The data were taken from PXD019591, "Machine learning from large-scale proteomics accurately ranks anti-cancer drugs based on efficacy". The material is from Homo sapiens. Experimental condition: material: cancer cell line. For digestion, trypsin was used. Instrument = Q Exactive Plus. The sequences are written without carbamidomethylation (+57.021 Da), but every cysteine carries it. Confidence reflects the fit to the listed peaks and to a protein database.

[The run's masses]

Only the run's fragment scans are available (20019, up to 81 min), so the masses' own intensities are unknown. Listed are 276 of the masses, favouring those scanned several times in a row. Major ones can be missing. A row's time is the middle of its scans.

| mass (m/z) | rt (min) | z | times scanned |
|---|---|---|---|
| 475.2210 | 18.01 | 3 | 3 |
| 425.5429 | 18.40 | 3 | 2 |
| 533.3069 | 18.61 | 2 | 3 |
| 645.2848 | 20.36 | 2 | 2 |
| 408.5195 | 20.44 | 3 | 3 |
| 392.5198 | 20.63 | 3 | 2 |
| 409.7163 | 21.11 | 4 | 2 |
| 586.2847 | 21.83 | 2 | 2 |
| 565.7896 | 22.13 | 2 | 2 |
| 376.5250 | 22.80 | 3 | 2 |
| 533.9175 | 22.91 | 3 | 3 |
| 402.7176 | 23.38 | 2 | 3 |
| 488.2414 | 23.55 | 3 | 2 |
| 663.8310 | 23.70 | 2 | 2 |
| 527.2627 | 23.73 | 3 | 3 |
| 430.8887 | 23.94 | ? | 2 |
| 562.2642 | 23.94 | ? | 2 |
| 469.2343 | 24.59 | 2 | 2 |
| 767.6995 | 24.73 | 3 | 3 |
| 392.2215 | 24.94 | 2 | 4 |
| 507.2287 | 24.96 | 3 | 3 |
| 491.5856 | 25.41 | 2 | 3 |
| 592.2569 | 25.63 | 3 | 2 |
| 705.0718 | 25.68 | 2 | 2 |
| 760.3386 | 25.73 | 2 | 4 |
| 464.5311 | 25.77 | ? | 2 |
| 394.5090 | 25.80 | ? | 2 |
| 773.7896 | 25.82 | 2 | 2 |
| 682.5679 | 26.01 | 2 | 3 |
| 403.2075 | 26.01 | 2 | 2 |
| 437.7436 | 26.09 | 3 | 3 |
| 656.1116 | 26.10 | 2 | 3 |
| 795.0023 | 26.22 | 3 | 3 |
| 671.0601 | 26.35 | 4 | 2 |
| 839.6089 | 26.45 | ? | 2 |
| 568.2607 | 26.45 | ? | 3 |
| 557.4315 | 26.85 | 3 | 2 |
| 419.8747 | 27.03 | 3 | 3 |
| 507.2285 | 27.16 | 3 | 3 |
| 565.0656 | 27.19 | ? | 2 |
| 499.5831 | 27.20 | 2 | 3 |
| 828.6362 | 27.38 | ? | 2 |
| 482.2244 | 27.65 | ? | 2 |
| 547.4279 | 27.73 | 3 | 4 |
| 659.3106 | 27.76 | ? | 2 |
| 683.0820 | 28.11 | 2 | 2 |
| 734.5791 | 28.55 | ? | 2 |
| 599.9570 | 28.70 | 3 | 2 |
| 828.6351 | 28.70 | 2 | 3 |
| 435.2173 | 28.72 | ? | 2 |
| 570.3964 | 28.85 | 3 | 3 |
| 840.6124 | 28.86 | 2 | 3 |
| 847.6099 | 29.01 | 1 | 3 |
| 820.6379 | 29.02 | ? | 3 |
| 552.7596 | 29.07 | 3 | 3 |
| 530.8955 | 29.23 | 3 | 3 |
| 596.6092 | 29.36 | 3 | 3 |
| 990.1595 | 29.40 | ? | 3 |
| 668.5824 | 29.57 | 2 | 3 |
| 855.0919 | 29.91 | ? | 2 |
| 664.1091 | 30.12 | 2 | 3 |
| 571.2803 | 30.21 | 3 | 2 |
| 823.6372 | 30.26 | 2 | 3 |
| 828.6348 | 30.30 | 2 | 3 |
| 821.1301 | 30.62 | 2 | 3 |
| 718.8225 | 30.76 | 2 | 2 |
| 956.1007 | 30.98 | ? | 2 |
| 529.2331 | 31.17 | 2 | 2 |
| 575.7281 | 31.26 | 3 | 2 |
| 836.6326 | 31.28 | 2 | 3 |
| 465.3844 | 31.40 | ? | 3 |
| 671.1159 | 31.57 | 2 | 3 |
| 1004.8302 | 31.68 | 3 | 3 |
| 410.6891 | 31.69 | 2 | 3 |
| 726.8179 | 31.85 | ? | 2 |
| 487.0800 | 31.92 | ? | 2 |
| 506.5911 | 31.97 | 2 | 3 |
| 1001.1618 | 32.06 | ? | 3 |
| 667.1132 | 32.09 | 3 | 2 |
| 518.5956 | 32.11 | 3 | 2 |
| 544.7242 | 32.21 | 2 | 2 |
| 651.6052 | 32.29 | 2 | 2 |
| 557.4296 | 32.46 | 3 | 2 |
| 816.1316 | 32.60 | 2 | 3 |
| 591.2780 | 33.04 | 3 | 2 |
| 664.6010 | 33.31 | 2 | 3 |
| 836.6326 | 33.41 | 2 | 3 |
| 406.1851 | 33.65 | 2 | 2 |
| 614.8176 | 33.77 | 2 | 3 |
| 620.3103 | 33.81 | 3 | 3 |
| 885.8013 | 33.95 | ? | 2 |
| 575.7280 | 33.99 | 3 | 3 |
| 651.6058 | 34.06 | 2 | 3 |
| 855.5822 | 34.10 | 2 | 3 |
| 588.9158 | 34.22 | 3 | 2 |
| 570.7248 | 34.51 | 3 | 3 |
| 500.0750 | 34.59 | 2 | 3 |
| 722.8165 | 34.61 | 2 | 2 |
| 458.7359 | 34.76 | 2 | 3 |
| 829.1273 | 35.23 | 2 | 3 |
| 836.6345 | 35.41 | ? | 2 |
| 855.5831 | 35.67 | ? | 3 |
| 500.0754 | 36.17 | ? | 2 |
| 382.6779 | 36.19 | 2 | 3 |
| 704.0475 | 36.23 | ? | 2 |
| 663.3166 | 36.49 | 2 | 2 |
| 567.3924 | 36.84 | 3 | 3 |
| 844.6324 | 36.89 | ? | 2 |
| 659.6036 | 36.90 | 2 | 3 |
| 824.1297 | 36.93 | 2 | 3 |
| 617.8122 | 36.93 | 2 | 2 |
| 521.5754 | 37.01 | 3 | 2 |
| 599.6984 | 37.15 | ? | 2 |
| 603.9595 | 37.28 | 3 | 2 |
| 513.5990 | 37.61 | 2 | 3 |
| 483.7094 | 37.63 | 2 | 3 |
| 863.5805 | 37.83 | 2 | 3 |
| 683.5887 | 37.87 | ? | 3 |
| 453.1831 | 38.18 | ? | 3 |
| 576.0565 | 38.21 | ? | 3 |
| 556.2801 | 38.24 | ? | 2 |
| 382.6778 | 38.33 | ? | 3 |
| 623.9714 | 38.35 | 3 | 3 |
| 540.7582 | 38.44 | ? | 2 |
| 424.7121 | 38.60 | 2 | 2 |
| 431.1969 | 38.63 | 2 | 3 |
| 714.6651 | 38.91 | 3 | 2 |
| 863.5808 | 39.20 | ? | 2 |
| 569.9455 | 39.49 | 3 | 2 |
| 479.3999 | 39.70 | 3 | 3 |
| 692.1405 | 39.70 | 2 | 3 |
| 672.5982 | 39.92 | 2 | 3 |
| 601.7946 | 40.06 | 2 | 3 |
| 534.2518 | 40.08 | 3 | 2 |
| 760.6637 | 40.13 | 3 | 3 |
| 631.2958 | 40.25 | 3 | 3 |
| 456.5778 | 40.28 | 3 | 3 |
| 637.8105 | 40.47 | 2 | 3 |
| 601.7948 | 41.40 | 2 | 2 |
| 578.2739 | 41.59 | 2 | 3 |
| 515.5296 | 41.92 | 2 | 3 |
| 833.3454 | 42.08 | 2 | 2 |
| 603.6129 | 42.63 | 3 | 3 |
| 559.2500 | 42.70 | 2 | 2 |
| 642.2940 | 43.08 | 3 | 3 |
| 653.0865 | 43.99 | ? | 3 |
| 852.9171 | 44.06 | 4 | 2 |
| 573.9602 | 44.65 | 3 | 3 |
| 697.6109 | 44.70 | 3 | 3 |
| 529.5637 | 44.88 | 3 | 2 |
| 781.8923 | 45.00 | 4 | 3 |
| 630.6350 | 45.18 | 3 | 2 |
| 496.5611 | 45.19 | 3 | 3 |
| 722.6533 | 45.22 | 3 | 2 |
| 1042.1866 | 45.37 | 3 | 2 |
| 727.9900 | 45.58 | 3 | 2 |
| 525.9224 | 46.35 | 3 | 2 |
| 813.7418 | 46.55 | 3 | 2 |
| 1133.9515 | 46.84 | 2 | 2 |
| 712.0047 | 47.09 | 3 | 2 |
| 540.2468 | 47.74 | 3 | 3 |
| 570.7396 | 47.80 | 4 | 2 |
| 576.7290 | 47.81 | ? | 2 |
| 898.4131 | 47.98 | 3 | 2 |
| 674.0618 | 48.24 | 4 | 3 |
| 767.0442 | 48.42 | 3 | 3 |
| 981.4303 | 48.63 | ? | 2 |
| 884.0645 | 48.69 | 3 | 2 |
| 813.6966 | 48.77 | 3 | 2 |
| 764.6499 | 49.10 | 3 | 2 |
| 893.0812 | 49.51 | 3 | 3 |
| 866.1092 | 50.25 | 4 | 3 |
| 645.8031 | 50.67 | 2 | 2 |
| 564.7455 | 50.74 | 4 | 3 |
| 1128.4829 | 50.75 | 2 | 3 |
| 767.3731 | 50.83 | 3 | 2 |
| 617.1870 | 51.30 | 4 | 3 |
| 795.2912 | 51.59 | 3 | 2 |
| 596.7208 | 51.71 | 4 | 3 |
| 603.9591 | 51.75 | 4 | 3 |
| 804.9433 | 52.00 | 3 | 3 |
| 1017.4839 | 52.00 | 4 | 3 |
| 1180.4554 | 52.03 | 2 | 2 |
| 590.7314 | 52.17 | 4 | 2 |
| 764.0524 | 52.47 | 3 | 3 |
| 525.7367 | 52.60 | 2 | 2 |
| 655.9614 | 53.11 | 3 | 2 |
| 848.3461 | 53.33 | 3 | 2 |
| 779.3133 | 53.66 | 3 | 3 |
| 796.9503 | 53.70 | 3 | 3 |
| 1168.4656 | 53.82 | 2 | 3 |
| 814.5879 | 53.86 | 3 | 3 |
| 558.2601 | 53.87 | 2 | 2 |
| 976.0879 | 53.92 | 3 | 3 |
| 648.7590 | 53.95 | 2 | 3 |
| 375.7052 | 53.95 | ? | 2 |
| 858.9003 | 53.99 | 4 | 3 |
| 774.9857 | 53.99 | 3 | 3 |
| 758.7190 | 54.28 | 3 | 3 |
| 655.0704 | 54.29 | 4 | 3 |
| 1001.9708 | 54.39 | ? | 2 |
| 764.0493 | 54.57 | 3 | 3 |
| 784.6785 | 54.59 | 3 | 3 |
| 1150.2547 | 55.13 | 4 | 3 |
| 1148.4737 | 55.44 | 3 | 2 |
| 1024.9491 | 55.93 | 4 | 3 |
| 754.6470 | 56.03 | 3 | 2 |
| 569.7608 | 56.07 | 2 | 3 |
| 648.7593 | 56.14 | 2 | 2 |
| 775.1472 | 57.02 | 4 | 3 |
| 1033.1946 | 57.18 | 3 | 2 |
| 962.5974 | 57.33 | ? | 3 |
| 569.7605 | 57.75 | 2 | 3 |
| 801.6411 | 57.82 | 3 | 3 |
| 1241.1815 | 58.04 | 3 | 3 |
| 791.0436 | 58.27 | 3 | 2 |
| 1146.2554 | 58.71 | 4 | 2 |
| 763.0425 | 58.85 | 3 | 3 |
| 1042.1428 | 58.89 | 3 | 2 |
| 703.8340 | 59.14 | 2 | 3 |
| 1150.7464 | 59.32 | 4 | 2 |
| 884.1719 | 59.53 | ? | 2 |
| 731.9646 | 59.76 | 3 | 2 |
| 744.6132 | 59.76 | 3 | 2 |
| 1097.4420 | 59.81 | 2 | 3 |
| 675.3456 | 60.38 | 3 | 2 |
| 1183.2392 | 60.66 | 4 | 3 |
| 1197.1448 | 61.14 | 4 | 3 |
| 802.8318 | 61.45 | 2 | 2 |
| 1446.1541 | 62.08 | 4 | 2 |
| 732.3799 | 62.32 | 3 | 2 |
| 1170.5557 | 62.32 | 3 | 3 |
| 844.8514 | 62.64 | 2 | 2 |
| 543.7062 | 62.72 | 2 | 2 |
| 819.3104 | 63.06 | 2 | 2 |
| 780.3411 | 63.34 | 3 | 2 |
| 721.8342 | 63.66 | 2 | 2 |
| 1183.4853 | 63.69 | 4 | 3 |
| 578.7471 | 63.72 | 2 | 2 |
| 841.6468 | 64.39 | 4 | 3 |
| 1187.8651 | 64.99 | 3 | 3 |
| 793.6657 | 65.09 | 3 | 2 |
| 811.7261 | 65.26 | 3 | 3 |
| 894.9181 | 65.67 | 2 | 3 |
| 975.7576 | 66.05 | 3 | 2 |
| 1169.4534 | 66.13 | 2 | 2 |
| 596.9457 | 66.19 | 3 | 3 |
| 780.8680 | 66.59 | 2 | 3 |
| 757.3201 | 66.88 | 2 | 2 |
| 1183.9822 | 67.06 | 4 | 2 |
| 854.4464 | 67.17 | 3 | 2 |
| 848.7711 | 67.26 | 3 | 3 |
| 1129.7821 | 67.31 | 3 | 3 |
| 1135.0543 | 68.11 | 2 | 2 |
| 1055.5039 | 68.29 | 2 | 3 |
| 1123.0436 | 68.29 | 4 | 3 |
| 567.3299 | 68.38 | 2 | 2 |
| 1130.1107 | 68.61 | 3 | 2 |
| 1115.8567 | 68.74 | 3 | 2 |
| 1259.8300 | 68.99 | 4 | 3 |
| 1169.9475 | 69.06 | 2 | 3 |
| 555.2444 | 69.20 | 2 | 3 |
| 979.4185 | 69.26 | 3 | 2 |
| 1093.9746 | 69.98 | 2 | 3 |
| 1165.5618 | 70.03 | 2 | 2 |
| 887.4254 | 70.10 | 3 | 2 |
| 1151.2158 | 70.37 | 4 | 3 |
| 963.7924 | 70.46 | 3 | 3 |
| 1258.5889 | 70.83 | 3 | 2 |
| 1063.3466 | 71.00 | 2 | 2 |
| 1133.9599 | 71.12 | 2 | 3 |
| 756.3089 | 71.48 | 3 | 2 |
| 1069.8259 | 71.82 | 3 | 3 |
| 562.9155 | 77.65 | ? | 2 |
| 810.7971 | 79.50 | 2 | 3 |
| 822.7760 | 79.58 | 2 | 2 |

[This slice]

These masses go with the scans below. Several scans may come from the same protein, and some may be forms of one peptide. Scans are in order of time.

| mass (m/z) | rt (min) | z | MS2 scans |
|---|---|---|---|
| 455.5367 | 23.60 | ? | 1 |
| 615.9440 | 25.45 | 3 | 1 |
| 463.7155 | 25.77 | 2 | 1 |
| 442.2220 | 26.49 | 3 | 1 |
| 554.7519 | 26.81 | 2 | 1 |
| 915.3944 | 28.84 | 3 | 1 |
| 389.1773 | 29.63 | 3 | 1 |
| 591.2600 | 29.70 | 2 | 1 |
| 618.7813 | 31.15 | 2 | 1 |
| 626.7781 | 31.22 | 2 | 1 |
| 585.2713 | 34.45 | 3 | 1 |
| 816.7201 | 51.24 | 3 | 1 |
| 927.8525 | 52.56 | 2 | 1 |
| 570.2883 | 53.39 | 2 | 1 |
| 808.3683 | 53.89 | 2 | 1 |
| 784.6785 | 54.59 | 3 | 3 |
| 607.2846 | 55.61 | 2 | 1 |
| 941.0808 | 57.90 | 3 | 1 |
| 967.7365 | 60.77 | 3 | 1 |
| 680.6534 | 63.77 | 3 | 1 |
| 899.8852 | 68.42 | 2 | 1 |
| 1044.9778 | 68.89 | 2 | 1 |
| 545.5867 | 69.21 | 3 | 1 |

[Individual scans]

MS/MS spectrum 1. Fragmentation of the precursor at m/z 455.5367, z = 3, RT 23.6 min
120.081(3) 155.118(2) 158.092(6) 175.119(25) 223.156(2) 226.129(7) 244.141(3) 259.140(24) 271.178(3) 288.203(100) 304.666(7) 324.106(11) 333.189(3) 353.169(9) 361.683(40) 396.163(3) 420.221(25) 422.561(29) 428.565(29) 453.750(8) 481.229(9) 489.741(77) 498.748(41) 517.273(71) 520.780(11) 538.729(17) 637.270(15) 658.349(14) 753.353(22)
Ranked matches:
- ATHGSNS(+79.97)LPSSAR - very low
- ATHGS(+79.97)NSLPSSAR - very low
- AT(+79.97)HGSNSLPSSAR - very low
Too few site-determining ions to place the modification firmly.
Annotation (top candidate):
m/z 517.273: y5
m/z 175.119: y1
m/z 420.221: y4
m/z 259.140: y5(2+)
m/z 637.270: b7-98
m/z 158.092: y1-17
m/z 333.189: y3
m/z 396.163: internal HGSN

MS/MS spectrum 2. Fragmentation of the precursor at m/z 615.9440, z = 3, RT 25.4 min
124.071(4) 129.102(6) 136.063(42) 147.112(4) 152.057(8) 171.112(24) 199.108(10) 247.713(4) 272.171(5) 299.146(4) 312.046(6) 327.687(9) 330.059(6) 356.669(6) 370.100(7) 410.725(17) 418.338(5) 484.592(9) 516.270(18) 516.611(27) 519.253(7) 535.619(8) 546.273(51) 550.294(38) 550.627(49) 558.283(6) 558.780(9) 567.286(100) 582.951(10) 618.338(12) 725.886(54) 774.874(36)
Ranked matches: unidentified

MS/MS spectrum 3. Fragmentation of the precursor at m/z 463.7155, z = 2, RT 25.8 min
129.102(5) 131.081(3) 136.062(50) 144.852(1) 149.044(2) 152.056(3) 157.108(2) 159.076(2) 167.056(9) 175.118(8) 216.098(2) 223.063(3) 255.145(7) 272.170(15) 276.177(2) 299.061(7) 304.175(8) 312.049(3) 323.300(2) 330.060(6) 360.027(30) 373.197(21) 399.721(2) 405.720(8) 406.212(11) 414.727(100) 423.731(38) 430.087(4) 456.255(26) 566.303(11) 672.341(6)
Ranked matches:
- RFS(+79.97)PSPR - high
Annotation:
m/z 414.727: p-98(2+)
m/z 456.255: y4
m/z 373.197: b3-98
m/z 272.170: y2
m/z 175.118: y1
m/z 304.175: b2
m/z 255.145: y2-17
m/z 672.341: y6-98
m/z 276.177: a2
m/z 157.108: y1-18

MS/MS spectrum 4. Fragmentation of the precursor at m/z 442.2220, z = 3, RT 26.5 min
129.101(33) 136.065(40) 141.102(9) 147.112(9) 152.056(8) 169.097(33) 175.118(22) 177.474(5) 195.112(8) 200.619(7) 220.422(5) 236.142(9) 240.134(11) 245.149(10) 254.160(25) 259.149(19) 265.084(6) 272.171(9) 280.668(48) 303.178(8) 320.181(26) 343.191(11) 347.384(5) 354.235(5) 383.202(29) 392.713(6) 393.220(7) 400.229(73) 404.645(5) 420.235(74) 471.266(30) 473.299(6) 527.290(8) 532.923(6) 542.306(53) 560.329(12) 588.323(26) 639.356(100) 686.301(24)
Ranked matches:
- RPPS(+79.97)PAPAAPGAR - high
Annotation:
m/z 639.356: y7
m/z 420.235: b4-98
m/z 400.229: y4
m/z 542.306: y6
m/z 169.097: internal PA
m/z 471.266: y5
m/z 383.202: y4-17
m/z 320.181: y7(2+)
m/z 588.323: b6-98
m/z 254.160: b2
m/z 686.301: b6
m/z 175.118: y1
m/z 259.149: b5-98(2+)
m/z 343.191: b7-98(2+)
m/z 240.134: internal APA
m/z 141.102: internal PA-28
m/z 195.112: internal PP
m/z 303.178: y3
m/z 200.619: y4(2+)

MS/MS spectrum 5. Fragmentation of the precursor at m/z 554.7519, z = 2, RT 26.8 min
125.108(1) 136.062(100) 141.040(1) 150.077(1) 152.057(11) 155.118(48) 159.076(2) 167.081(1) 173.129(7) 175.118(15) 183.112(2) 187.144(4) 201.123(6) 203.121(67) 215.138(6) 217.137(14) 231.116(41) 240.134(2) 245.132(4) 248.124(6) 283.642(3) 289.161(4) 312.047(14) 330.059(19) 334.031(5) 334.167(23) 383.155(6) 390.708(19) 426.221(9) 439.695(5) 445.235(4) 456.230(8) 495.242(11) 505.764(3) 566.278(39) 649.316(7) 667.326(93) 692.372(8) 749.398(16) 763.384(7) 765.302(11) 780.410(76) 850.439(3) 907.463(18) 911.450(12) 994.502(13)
Ranked matches:
- VMITAS(+79.97)HNR - high
Annotation:
m/z 667.326: y6-98
m/z 780.410: y7-98
m/z 203.121: a2
m/z 231.116: b2
m/z 566.278: y5-98
m/z 334.167: y6-98(2+)
m/z 390.708: y7-98(2+)
m/z 175.118: y1
m/z 217.137: internal MI-28
m/z 911.450: y8-98
m/z 765.302: y6
m/z 495.242: y4-98
m/z 426.221: y3
m/z 456.230: y8-98(2+)
m/z 215.138: internal IT
m/z 248.124: y4-98(2+)
m/z 383.155: y6(2+)
m/z 439.695: y7(2+)
m/z 289.161: y2
m/z 245.132: internal MI
m/z 187.144: internal IT-28
m/z 505.764: p-98(2+)
m/z 283.642: y5-98(2+)

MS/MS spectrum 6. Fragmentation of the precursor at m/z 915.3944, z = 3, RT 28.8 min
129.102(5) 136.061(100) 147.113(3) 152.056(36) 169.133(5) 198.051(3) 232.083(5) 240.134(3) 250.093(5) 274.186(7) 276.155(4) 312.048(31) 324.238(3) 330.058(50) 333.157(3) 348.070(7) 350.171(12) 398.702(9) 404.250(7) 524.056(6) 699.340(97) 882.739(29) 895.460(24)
Ranked matches:
- RPTETNPVTS(+79.97)NSDEECNETVKEK - very low
- RPTETNPVTSNS(+79.97)DEECNETVKEK - very low
- RPTETNPVT(+79.97)SNSDEECNETVKEK - very low
- RPTETNPVTSNSDEECNET(+79.97)VKEK - very low
Too few site-determining ions to place the modification firmly.
Annotation (top candidate):
m/z 699.340: b6
m/z 882.739: p-98(3+)
m/z 895.460: b8
m/z 350.171: b6(2+)
m/z 398.702: b7(2+)
m/z 404.250: y3
m/z 129.102: y1-18
m/z 276.155: y2
m/z 147.113: y1

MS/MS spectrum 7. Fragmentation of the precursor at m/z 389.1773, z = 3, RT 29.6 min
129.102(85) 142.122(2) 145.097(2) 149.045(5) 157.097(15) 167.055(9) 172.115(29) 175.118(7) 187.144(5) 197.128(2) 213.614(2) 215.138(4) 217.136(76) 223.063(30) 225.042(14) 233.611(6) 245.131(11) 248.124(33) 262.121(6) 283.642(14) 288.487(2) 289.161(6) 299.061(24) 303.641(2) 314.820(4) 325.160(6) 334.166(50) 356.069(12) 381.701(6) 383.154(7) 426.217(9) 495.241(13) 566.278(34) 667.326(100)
Relative to scan 5, the neutral mass is about 57.02 Da heavier. Recurring here: scan 5's y1, y2, y3 and y6(2+).
Ranked matches:
- GVMITAS(+79.97)HNR - high
Annotation:
m/z 667.326: y6-98
m/z 129.102: a2
m/z 217.136: internal MI-28
m/z 334.166: y6-98(2+)
m/z 566.278: y5-98
m/z 248.124: y4-98(2+)
m/z 157.097: b2
m/z 283.642: y5-98(2+)
m/z 495.241: y4-98
m/z 245.131: internal MI
m/z 426.217: y3
m/z 175.118: y1
m/z 383.154: y6(2+)
m/z 289.161: y2
m/z 187.144: internal IT-28
m/z 215.138: internal IT
m/z 213.614: y3(2+)
m/z 197.128: internal IT-18

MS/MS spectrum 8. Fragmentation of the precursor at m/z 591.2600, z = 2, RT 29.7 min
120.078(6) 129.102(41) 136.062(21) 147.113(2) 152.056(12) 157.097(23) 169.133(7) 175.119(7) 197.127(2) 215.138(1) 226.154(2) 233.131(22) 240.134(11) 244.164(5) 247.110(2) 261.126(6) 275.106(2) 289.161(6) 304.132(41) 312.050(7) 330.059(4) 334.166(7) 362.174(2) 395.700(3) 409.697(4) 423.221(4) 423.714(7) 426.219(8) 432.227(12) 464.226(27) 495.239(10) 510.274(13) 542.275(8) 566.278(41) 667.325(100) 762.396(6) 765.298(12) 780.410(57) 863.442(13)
Against scan 7, the neutral mass is about 16.00 Da heavier. Recurring here: scan 7's b2, y1, y2 and y3.
Ranked matches:
- GVM(+15.99)ITAS(+79.97)HNR - high
Annotation:
m/z 667.325: y6-98
m/z 780.410: y7-98
m/z 129.102: a2
m/z 566.278: y5-98
m/z 304.132: b3
m/z 464.226: y8-98(2+)
m/z 157.097: b2
m/z 233.131: internal M(+15.99)I-28
m/z 765.298: y6
m/z 240.134: b3-64
m/z 495.239: y4-98
m/z 426.219: y3
m/z 542.275: p-98(2+)
m/z 334.166: y6-98(2+)
m/z 175.119: y1
m/z 261.126: internal M(+15.99)I
m/z 289.161: y2
m/z 362.174: internal M(+15.99)IT
m/z 197.127: internal IT-18
m/z 247.110: internal VM(+15.99)
m/z 215.138: internal IT

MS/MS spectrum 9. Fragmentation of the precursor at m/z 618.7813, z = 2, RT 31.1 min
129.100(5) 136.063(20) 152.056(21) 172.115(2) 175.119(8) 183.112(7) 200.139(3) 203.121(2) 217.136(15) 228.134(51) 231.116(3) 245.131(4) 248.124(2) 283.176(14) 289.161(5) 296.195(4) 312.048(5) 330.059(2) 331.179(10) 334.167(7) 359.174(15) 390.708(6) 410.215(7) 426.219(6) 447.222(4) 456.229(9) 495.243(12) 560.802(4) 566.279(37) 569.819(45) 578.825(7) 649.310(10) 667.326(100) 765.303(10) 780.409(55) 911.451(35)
Relative to scan 7, this peptide measures about 71.04 Da heavier. Recurring here: scan 7's y1, y2 and y3. Moved by the same mass: scan 7's b2 to 228.134 (b3 here).
Ranked matches:
- AGVMITAS(+79.97)HNR - high
Annotation:
m/z 667.326: y6-98
m/z 780.409: y7-98
m/z 228.134: b3
m/z 566.279: y5-98
m/z 911.451: y8-98
m/z 359.174: b4
m/z 217.136: internal MI-28
m/z 495.243: y4-98
m/z 765.303: y6
m/z 331.179: a4
m/z 456.229: y8-98(2+)
m/z 175.119: y1
m/z 334.167: y6-98(2+)
m/z 426.219: y3
m/z 390.708: y7-98(2+)
m/z 289.161: y2
m/z 245.131: internal MI
m/z 231.116: internal VM
m/z 200.139: a3
m/z 203.121: internal VM-28

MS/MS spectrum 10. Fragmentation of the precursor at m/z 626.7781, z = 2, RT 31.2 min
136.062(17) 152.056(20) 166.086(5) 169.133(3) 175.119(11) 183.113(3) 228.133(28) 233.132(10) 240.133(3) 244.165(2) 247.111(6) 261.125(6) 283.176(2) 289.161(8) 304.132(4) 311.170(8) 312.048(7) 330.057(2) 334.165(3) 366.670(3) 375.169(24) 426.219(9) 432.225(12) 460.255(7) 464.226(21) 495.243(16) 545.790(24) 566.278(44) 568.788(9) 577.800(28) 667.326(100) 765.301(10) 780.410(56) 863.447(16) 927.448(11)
Compared with scan 9, the neutral mass is about 15.99 Da heavier. Recurring here: that scan's b3, y1, y2, y3 and y6. Moved by the same mass: that scan's b4 to 375.169.
Ranked matches:
- AGVM(+15.99)ITAS(+79.97)HNR - high
Annotation:
m/z 667.326: y6-98
m/z 780.410: y7-98
m/z 566.278: y5-98
m/z 228.133: b3
m/z 375.169: b4
m/z 464.226: y8-98(2+)
m/z 495.243: y4-98
m/z 927.448: y8-98
m/z 175.119: y1
m/z 233.132: internal M(+15.99)I-28
m/z 765.301: y6
m/z 426.219: y3
m/z 311.170: b4-64
m/z 289.161: y2
m/z 261.125: internal M(+15.99)I
m/z 247.111: internal VM(+15.99)
m/z 304.132: internal GVM(+15.99)
m/z 334.165: y6-98(2+)

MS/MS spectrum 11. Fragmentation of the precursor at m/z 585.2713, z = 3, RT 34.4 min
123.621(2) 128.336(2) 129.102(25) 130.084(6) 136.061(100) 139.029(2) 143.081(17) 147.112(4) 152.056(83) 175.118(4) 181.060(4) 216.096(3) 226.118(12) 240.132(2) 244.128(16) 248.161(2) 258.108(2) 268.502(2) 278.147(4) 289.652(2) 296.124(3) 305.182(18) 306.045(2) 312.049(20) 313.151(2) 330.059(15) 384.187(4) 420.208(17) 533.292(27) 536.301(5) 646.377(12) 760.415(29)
Ranked matches:
- AADKS(+79.97)PESQNLIDGTK - fairly high
- AADKSPES(+79.97)QNLIDGTK - very low
Too few site-determining ions to place the modification firmly.
Annotation (top candidate):
m/z 760.415: y7
m/z 533.292: y5
m/z 129.102: y1-18
m/z 305.182: y3
m/z 420.208: y4
m/z 143.081: b2
m/z 646.377: y6
m/z 130.084: y1-17
m/z 147.112: y1
m/z 248.161: y2
m/z 258.108: b3

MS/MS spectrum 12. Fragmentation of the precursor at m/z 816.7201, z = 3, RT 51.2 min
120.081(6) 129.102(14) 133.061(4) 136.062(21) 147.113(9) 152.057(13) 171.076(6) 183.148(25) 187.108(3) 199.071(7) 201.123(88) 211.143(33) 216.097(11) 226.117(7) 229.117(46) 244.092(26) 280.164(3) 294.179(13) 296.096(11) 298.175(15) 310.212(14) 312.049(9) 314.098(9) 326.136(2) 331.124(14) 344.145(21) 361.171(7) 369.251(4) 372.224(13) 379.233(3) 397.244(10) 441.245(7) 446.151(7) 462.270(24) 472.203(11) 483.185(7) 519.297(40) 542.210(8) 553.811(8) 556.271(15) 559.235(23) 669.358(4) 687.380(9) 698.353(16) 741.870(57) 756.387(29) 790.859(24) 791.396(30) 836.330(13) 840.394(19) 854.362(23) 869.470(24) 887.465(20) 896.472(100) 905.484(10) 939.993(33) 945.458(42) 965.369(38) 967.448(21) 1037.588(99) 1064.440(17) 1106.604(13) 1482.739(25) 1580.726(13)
Ranked matches:
- DLDQSPLVSSSDS(+79.97)PPRPQPAFK - high
Annotation:
m/z 896.472: y17-98(2+)
m/z 1037.588: y9
m/z 201.123: a2
m/z 741.870: y14-98(2+)
m/z 229.117: b2
m/z 945.458: y17(2+)
m/z 519.297: y9(2+)
m/z 211.143: internal PL
m/z 939.993: y18-98(2+)
m/z 791.396: y15-98(2+)
m/z 244.092: internal DQ
m/z 183.148: internal PL-28
m/z 1482.739: y14-98
m/z 462.270: y4
m/z 790.859: y14(2+)
m/z 559.235: b5
m/z 344.145: b3
m/z 840.394: y15(2+)
m/z 698.353: y13-98(2+)
m/z 298.175: internal SPL
m/z 310.212: internal PLV
m/z 331.124: internal DQS
m/z 129.102: y1-18
m/z 294.179: y2
m/z 1106.604: y10-98
m/z 472.203: b4
m/z 216.097: internal QS
m/z 397.244: internal SPLV
m/z 147.113: y1
m/z 687.380: y6
m/z 542.210: b5-17
m/z 553.811: y10-98(2+)
m/z 226.117: internal PQ
m/z 361.171: internal VSSS
m/z 120.081: imm. F
m/z 280.164: internal SPL-18
m/z 187.108: internal VS
m/z 326.136: b3-18

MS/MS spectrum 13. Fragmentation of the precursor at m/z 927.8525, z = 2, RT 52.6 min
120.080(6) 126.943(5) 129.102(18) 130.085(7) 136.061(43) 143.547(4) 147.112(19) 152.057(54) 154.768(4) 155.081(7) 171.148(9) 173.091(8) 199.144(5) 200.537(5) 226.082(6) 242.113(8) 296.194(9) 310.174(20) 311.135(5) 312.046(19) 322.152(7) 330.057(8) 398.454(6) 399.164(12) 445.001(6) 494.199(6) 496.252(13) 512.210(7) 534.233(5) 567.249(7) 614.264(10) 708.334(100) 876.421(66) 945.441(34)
Ranked matches:
- ATSSS(+79.97)NPSS(+79.97)PAPDWYK - low
- ATS(+79.97)SSNPSS(+79.97)PAPDWYK - very low
- ATSS(+79.97)SNPSS(+79.97)PAPDWYK - very low
- ATSSSNPS(+79.97)S(+79.97)PAPDWYK - very low
Too few site-determining ions to place the modification firmly.
Annotation (top candidate):
m/z 708.334: y5
m/z 876.421: y7
m/z 945.441: y8-98
m/z 310.174: y2
m/z 147.112: y1
m/z 129.102: y1-18
m/z 496.252: y3
m/z 399.164: internal PDW
m/z 614.264: y10(2+)
m/z 242.113: b3-18
m/z 173.091: b2
m/z 130.085: y1-17
m/z 155.081: b2-18

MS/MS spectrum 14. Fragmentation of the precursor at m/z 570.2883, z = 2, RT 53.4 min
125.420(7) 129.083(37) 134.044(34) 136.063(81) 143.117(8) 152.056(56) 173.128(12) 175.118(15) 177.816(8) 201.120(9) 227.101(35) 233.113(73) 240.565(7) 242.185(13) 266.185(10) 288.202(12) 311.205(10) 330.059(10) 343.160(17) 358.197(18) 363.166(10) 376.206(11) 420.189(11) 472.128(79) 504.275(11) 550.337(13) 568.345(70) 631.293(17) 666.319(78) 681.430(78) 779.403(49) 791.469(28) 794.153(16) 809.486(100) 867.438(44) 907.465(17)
Ranked matches:
- KLS(+79.97)SIGIQVD - low
- KLSS(+79.97)IGIQVD - low
Too few site-determining ions to place the modification firmly.
Annotation (top candidate):
m/z 809.486: b8-98
m/z 666.319: b6
m/z 681.430: b7-98
m/z 233.113: y2
m/z 568.345: b6-98
m/z 779.403: b7
m/z 134.044: y1
m/z 343.160: y3-18
m/z 907.465: b8
m/z 242.185: b2
m/z 311.205: b3-98

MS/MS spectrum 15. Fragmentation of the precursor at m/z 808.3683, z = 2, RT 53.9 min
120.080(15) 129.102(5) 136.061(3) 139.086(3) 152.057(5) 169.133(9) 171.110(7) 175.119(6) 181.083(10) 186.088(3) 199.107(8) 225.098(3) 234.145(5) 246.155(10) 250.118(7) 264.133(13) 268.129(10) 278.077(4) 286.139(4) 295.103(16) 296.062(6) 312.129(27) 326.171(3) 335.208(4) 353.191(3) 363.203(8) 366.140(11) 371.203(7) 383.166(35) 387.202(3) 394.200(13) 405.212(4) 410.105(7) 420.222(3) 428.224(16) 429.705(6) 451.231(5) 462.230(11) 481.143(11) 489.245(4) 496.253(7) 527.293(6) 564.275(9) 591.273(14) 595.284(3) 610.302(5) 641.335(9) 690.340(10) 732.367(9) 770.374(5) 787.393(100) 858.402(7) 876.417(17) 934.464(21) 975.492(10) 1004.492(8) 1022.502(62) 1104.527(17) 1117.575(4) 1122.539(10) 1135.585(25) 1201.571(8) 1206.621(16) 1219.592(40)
Ranked matches:
- S(+79.97)QNAISFFNVGHSK - high
Annotation:
m/z 1022.502: y9
m/z 383.166: b4-98
m/z 312.129: b3-98
m/z 1135.585: y10
m/z 1206.621: y11
m/z 428.224: y4
m/z 120.080: imm. F
m/z 481.143: b4
m/z 641.335: y6
m/z 1004.492: y9-18
m/z 410.105: b3
m/z 496.253: b5-98
m/z 371.203: y3
m/z 296.062: b2
m/z 527.293: y5
m/z 234.145: y2
m/z 129.102: y1-18
m/z 1117.575: y10-18
m/z 353.191: y3-18

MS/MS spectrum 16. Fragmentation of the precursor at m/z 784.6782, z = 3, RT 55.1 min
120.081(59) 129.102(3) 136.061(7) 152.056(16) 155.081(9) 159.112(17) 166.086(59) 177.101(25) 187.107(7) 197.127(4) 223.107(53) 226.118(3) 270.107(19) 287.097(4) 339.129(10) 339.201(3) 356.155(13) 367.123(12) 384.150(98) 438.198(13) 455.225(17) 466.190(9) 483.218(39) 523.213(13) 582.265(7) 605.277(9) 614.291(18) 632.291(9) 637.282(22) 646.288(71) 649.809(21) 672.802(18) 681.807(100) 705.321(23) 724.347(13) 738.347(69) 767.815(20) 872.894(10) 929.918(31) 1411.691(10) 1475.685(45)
Ranked matches: unassigned

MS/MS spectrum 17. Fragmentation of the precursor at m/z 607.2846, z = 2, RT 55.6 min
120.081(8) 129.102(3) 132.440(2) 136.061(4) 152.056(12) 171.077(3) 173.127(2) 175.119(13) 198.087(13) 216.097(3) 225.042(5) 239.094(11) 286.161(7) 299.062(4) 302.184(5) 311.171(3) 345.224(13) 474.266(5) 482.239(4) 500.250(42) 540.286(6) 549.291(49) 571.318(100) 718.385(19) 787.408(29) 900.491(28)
Ranked matches:
- QSIS(+79.97)FPEGLR - high
Annotation:
m/z 571.318: y5
m/z 787.408: y7-98
m/z 900.491: y8-98
m/z 718.385: y6
m/z 345.224: y3
m/z 198.087: b2-18
m/z 175.119: y1
m/z 120.081: imm. F
m/z 286.161: y5(2+)
m/z 474.266: y4
m/z 216.097: b2
m/z 311.171: b3-18

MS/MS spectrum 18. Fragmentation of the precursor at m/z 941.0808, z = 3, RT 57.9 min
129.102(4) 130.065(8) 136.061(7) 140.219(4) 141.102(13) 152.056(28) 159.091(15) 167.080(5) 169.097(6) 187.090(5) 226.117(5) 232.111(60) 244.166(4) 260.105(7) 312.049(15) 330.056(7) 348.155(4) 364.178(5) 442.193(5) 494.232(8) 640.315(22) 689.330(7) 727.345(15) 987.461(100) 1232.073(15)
Ranked matches:
- CVPASGELS(+79.97)PELQEWAPYSPGHSSR - low
- CVPAS(+79.97)GELSPELQEWAPYSPGHSSR - very low
Too few site-determining ions to place the modification firmly.
Annotation (top candidate):
m/z 987.461: y9
m/z 232.111: a2
m/z 640.315: y6
m/z 159.091: imm. W
m/z 727.345: y7
m/z 141.102: internal PA-28
m/z 494.232: y9(2+)
m/z 260.105: b2
m/z 169.097: internal PA
m/z 364.178: y7(2+)
m/z 442.193: internal PASGE
m/z 348.155: internal PYS

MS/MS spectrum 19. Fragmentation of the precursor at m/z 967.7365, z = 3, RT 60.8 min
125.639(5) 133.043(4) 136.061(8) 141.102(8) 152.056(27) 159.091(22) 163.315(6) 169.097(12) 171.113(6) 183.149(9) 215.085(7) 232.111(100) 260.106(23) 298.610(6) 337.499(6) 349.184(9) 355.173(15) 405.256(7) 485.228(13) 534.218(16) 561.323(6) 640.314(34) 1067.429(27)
Ranked matches:
- CVPASGELS(+79.97)PELQEWAPYS(+79.97)PGHSSR - low
- CVPAS(+79.97)GELSPELQEWAPYS(+79.97)PGHSSR - very low
Too few site-determining ions to place the modification firmly.
Annotation (top candidate):
m/z 232.111: a2
m/z 640.314: y6
m/z 1067.429: y9
m/z 260.106: b2
m/z 159.091: imm. W
m/z 534.218: y9(2+)
m/z 355.173: y7-98(2+)
m/z 485.228: y9-98(2+)
m/z 169.097: internal PA
m/z 349.184: y3
m/z 141.102: internal PA-28
m/z 133.043: a1

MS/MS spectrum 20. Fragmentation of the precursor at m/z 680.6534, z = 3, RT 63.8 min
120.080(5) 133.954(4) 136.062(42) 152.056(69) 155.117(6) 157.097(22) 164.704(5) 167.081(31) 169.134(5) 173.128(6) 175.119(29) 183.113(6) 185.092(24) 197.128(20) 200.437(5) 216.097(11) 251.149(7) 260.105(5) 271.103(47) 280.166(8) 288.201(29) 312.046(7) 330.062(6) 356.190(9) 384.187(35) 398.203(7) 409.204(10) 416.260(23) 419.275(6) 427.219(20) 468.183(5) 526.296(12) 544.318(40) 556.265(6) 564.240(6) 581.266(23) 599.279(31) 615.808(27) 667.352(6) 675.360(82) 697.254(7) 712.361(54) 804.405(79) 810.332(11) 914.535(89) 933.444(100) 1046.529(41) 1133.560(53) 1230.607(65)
Ranked matches:
- S(+79.97)NSISQIPSLEEMQQLR - medium
- SNS(+79.97)ISQIPSLEEMQQLR - very low
Too few site-determining ions to place the modification firmly.
Annotation (top candidate):
m/z 933.444: y7
m/z 675.360: y5
m/z 804.405: y6
m/z 1230.607: y10
m/z 712.361: b7-98
m/z 1133.560: y9
m/z 271.103: b3-98
m/z 1046.529: y8
m/z 544.318: y4
m/z 384.187: b4-98
m/z 599.279: b6-98
m/z 167.081: internal PS-18
m/z 175.119: y1
m/z 288.201: y2
m/z 615.808: y10(2+)
m/z 185.092: internal PS
m/z 416.260: y3
m/z 157.097: internal PS-28
m/z 427.219: internal PSLE
m/z 810.332: b7
m/z 216.097: internal SQ
m/z 697.254: b6
m/z 260.105: internal MQ

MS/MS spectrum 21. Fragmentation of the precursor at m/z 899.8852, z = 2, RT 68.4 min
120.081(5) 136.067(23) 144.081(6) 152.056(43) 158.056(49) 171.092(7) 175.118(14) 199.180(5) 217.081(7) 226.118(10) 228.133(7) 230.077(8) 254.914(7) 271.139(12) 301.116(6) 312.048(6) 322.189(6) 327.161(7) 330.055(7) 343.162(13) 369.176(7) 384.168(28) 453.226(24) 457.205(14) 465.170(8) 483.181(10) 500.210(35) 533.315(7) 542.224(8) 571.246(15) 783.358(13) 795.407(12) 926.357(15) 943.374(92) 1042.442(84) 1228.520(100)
Ranked matches: no peptide assigned

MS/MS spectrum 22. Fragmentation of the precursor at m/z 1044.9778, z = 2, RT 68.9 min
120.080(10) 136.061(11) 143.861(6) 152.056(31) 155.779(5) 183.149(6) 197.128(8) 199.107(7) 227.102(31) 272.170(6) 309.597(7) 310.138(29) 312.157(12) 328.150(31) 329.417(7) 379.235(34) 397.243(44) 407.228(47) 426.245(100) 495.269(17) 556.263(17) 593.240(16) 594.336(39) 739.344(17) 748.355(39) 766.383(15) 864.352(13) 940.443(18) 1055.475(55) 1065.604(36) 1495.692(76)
Ranked matches:
- (-17.03)-QISLAPETLDSSGDVS(+79.97)PGPR - fairly high
Annotation:
m/z 426.245: y4
m/z 1495.692: y15-98
m/z 1055.475: y11-98
m/z 407.228: b4-18
m/z 748.355: y15-98(2+)
m/z 594.336: y6-98
m/z 328.150: internal PET
m/z 227.102: internal PE
m/z 310.138: internal PET-18
m/z 940.443: y10-98
m/z 495.269: y5-98
m/z 593.240: y5
m/z 766.383: y8-98
m/z 864.352: y8
m/z 312.157: b3
m/z 197.128: a2
m/z 199.107: internal PE-28
m/z 272.170: y2

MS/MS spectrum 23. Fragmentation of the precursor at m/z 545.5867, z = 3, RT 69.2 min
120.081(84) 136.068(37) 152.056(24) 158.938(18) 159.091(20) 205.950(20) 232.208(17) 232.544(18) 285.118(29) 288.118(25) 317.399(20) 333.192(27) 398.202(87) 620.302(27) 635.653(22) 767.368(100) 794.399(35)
Ranked matches:
- S(+79.97)QSIVSSVFSEAWK - low
- SQS(+79.97)IVSSVFSEAWK - very low
Too few site-determining ions to place the modification firmly.
Annotation (top candidate):
m/z 767.368: y6
m/z 398.202: b4-98
m/z 120.081: imm. F
m/z 285.118: b3-98
m/z 620.302: y5
m/z 333.192: y2
m/z 288.118: internal SEA
m/z 159.091: imm. W

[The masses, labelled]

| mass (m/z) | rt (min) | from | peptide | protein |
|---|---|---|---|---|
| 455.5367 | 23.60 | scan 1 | ATHGSNS(+79.97)LPSSAR (site uncertain) | DLG5 |
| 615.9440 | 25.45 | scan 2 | unknown | - |
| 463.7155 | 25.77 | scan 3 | RFS(+79.97)PSPR | SLAIN2 |
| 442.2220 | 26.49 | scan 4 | RPPS(+79.97)PAPAAPGAR | YRDC |
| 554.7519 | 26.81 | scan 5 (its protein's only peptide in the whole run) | VMITAS(+79.97)HNR | PGM2L1 (rests on one peptide) |
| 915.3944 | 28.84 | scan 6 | RPTETNPVTS(+79.97)NSDEECNETVKEK (site uncertain) | ATRX |
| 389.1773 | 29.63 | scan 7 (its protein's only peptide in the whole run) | GVMITAS(+79.97)HNR | PGM2L1 (rests on one peptide) |
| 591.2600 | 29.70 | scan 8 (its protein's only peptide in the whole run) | GVM(+15.99)ITAS(+79.97)HNR | PGM2L1 (rests on one peptide) |
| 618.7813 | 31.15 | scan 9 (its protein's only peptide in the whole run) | AGVMITAS(+79.97)HNR | PGM2L1 (rests on one peptide) |
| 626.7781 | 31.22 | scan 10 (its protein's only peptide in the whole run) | AGVM(+15.99)ITAS(+79.97)HNR | PGM2L1 (rests on one peptide) |
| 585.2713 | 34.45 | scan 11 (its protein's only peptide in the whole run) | AADKS(+79.97)PESQNLIDGTK (site uncertain) | ZNF532 (rests on one peptide) |
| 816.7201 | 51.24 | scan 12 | DLDQSPLVSSSDS(+79.97)PPRPQPAFK | RTN4 |
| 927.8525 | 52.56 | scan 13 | ATSSS(+79.97)NPSS(+79.97)PAPDWYK (site uncertain) | ATRX |
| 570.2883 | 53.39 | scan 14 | KLS(+79.97)SIGIQVD (site uncertain) | DLGAP4 |
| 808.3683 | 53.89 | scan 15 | S(+79.97)QNAISFFNVGHSK | OSBPL11 |
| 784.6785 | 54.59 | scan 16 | unknown | - |
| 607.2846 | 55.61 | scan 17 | QSIS(+79.97)FPEGLR | FARP2 |
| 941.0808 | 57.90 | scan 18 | CVPASGELS(+79.97)PELQEWAPYSPGHSSR (uncertain) | DLG5, if the peptide is right |
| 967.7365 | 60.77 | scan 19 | CVPASGELS(+79.97)PELQEWAPYS(+79.97)PGHSSR (only a guess) | DLG5, if the peptide is right |
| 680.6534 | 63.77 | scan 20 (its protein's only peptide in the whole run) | S(+79.97)NSISQIPSLEEMQQLR (site uncertain) | TAB2 (rests on one peptide) |
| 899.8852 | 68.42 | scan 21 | unknown | - |
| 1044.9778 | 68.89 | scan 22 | (-17.03)-QISLAPETLDSSGDVS(+79.97)PGPR | ARHGEF40 |
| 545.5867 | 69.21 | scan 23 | S(+79.97)QSIVSSVFSEAWK (site uncertain) | RAPH1 |

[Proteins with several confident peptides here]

- Scans 5, 7, 8, 9 and 10: 3 peptides of Glucose 1,6-bisphosphate synthase (PGM2L1, Q6PCE3). These scans cover residues 168-178 of its 622 residues.
- Scans 6 and 13: 2 peptides of Transcriptional regulator ATRX (ATRX, P46100). These scans cover residues 666-688 and 1988-2003 of its 2492 residues.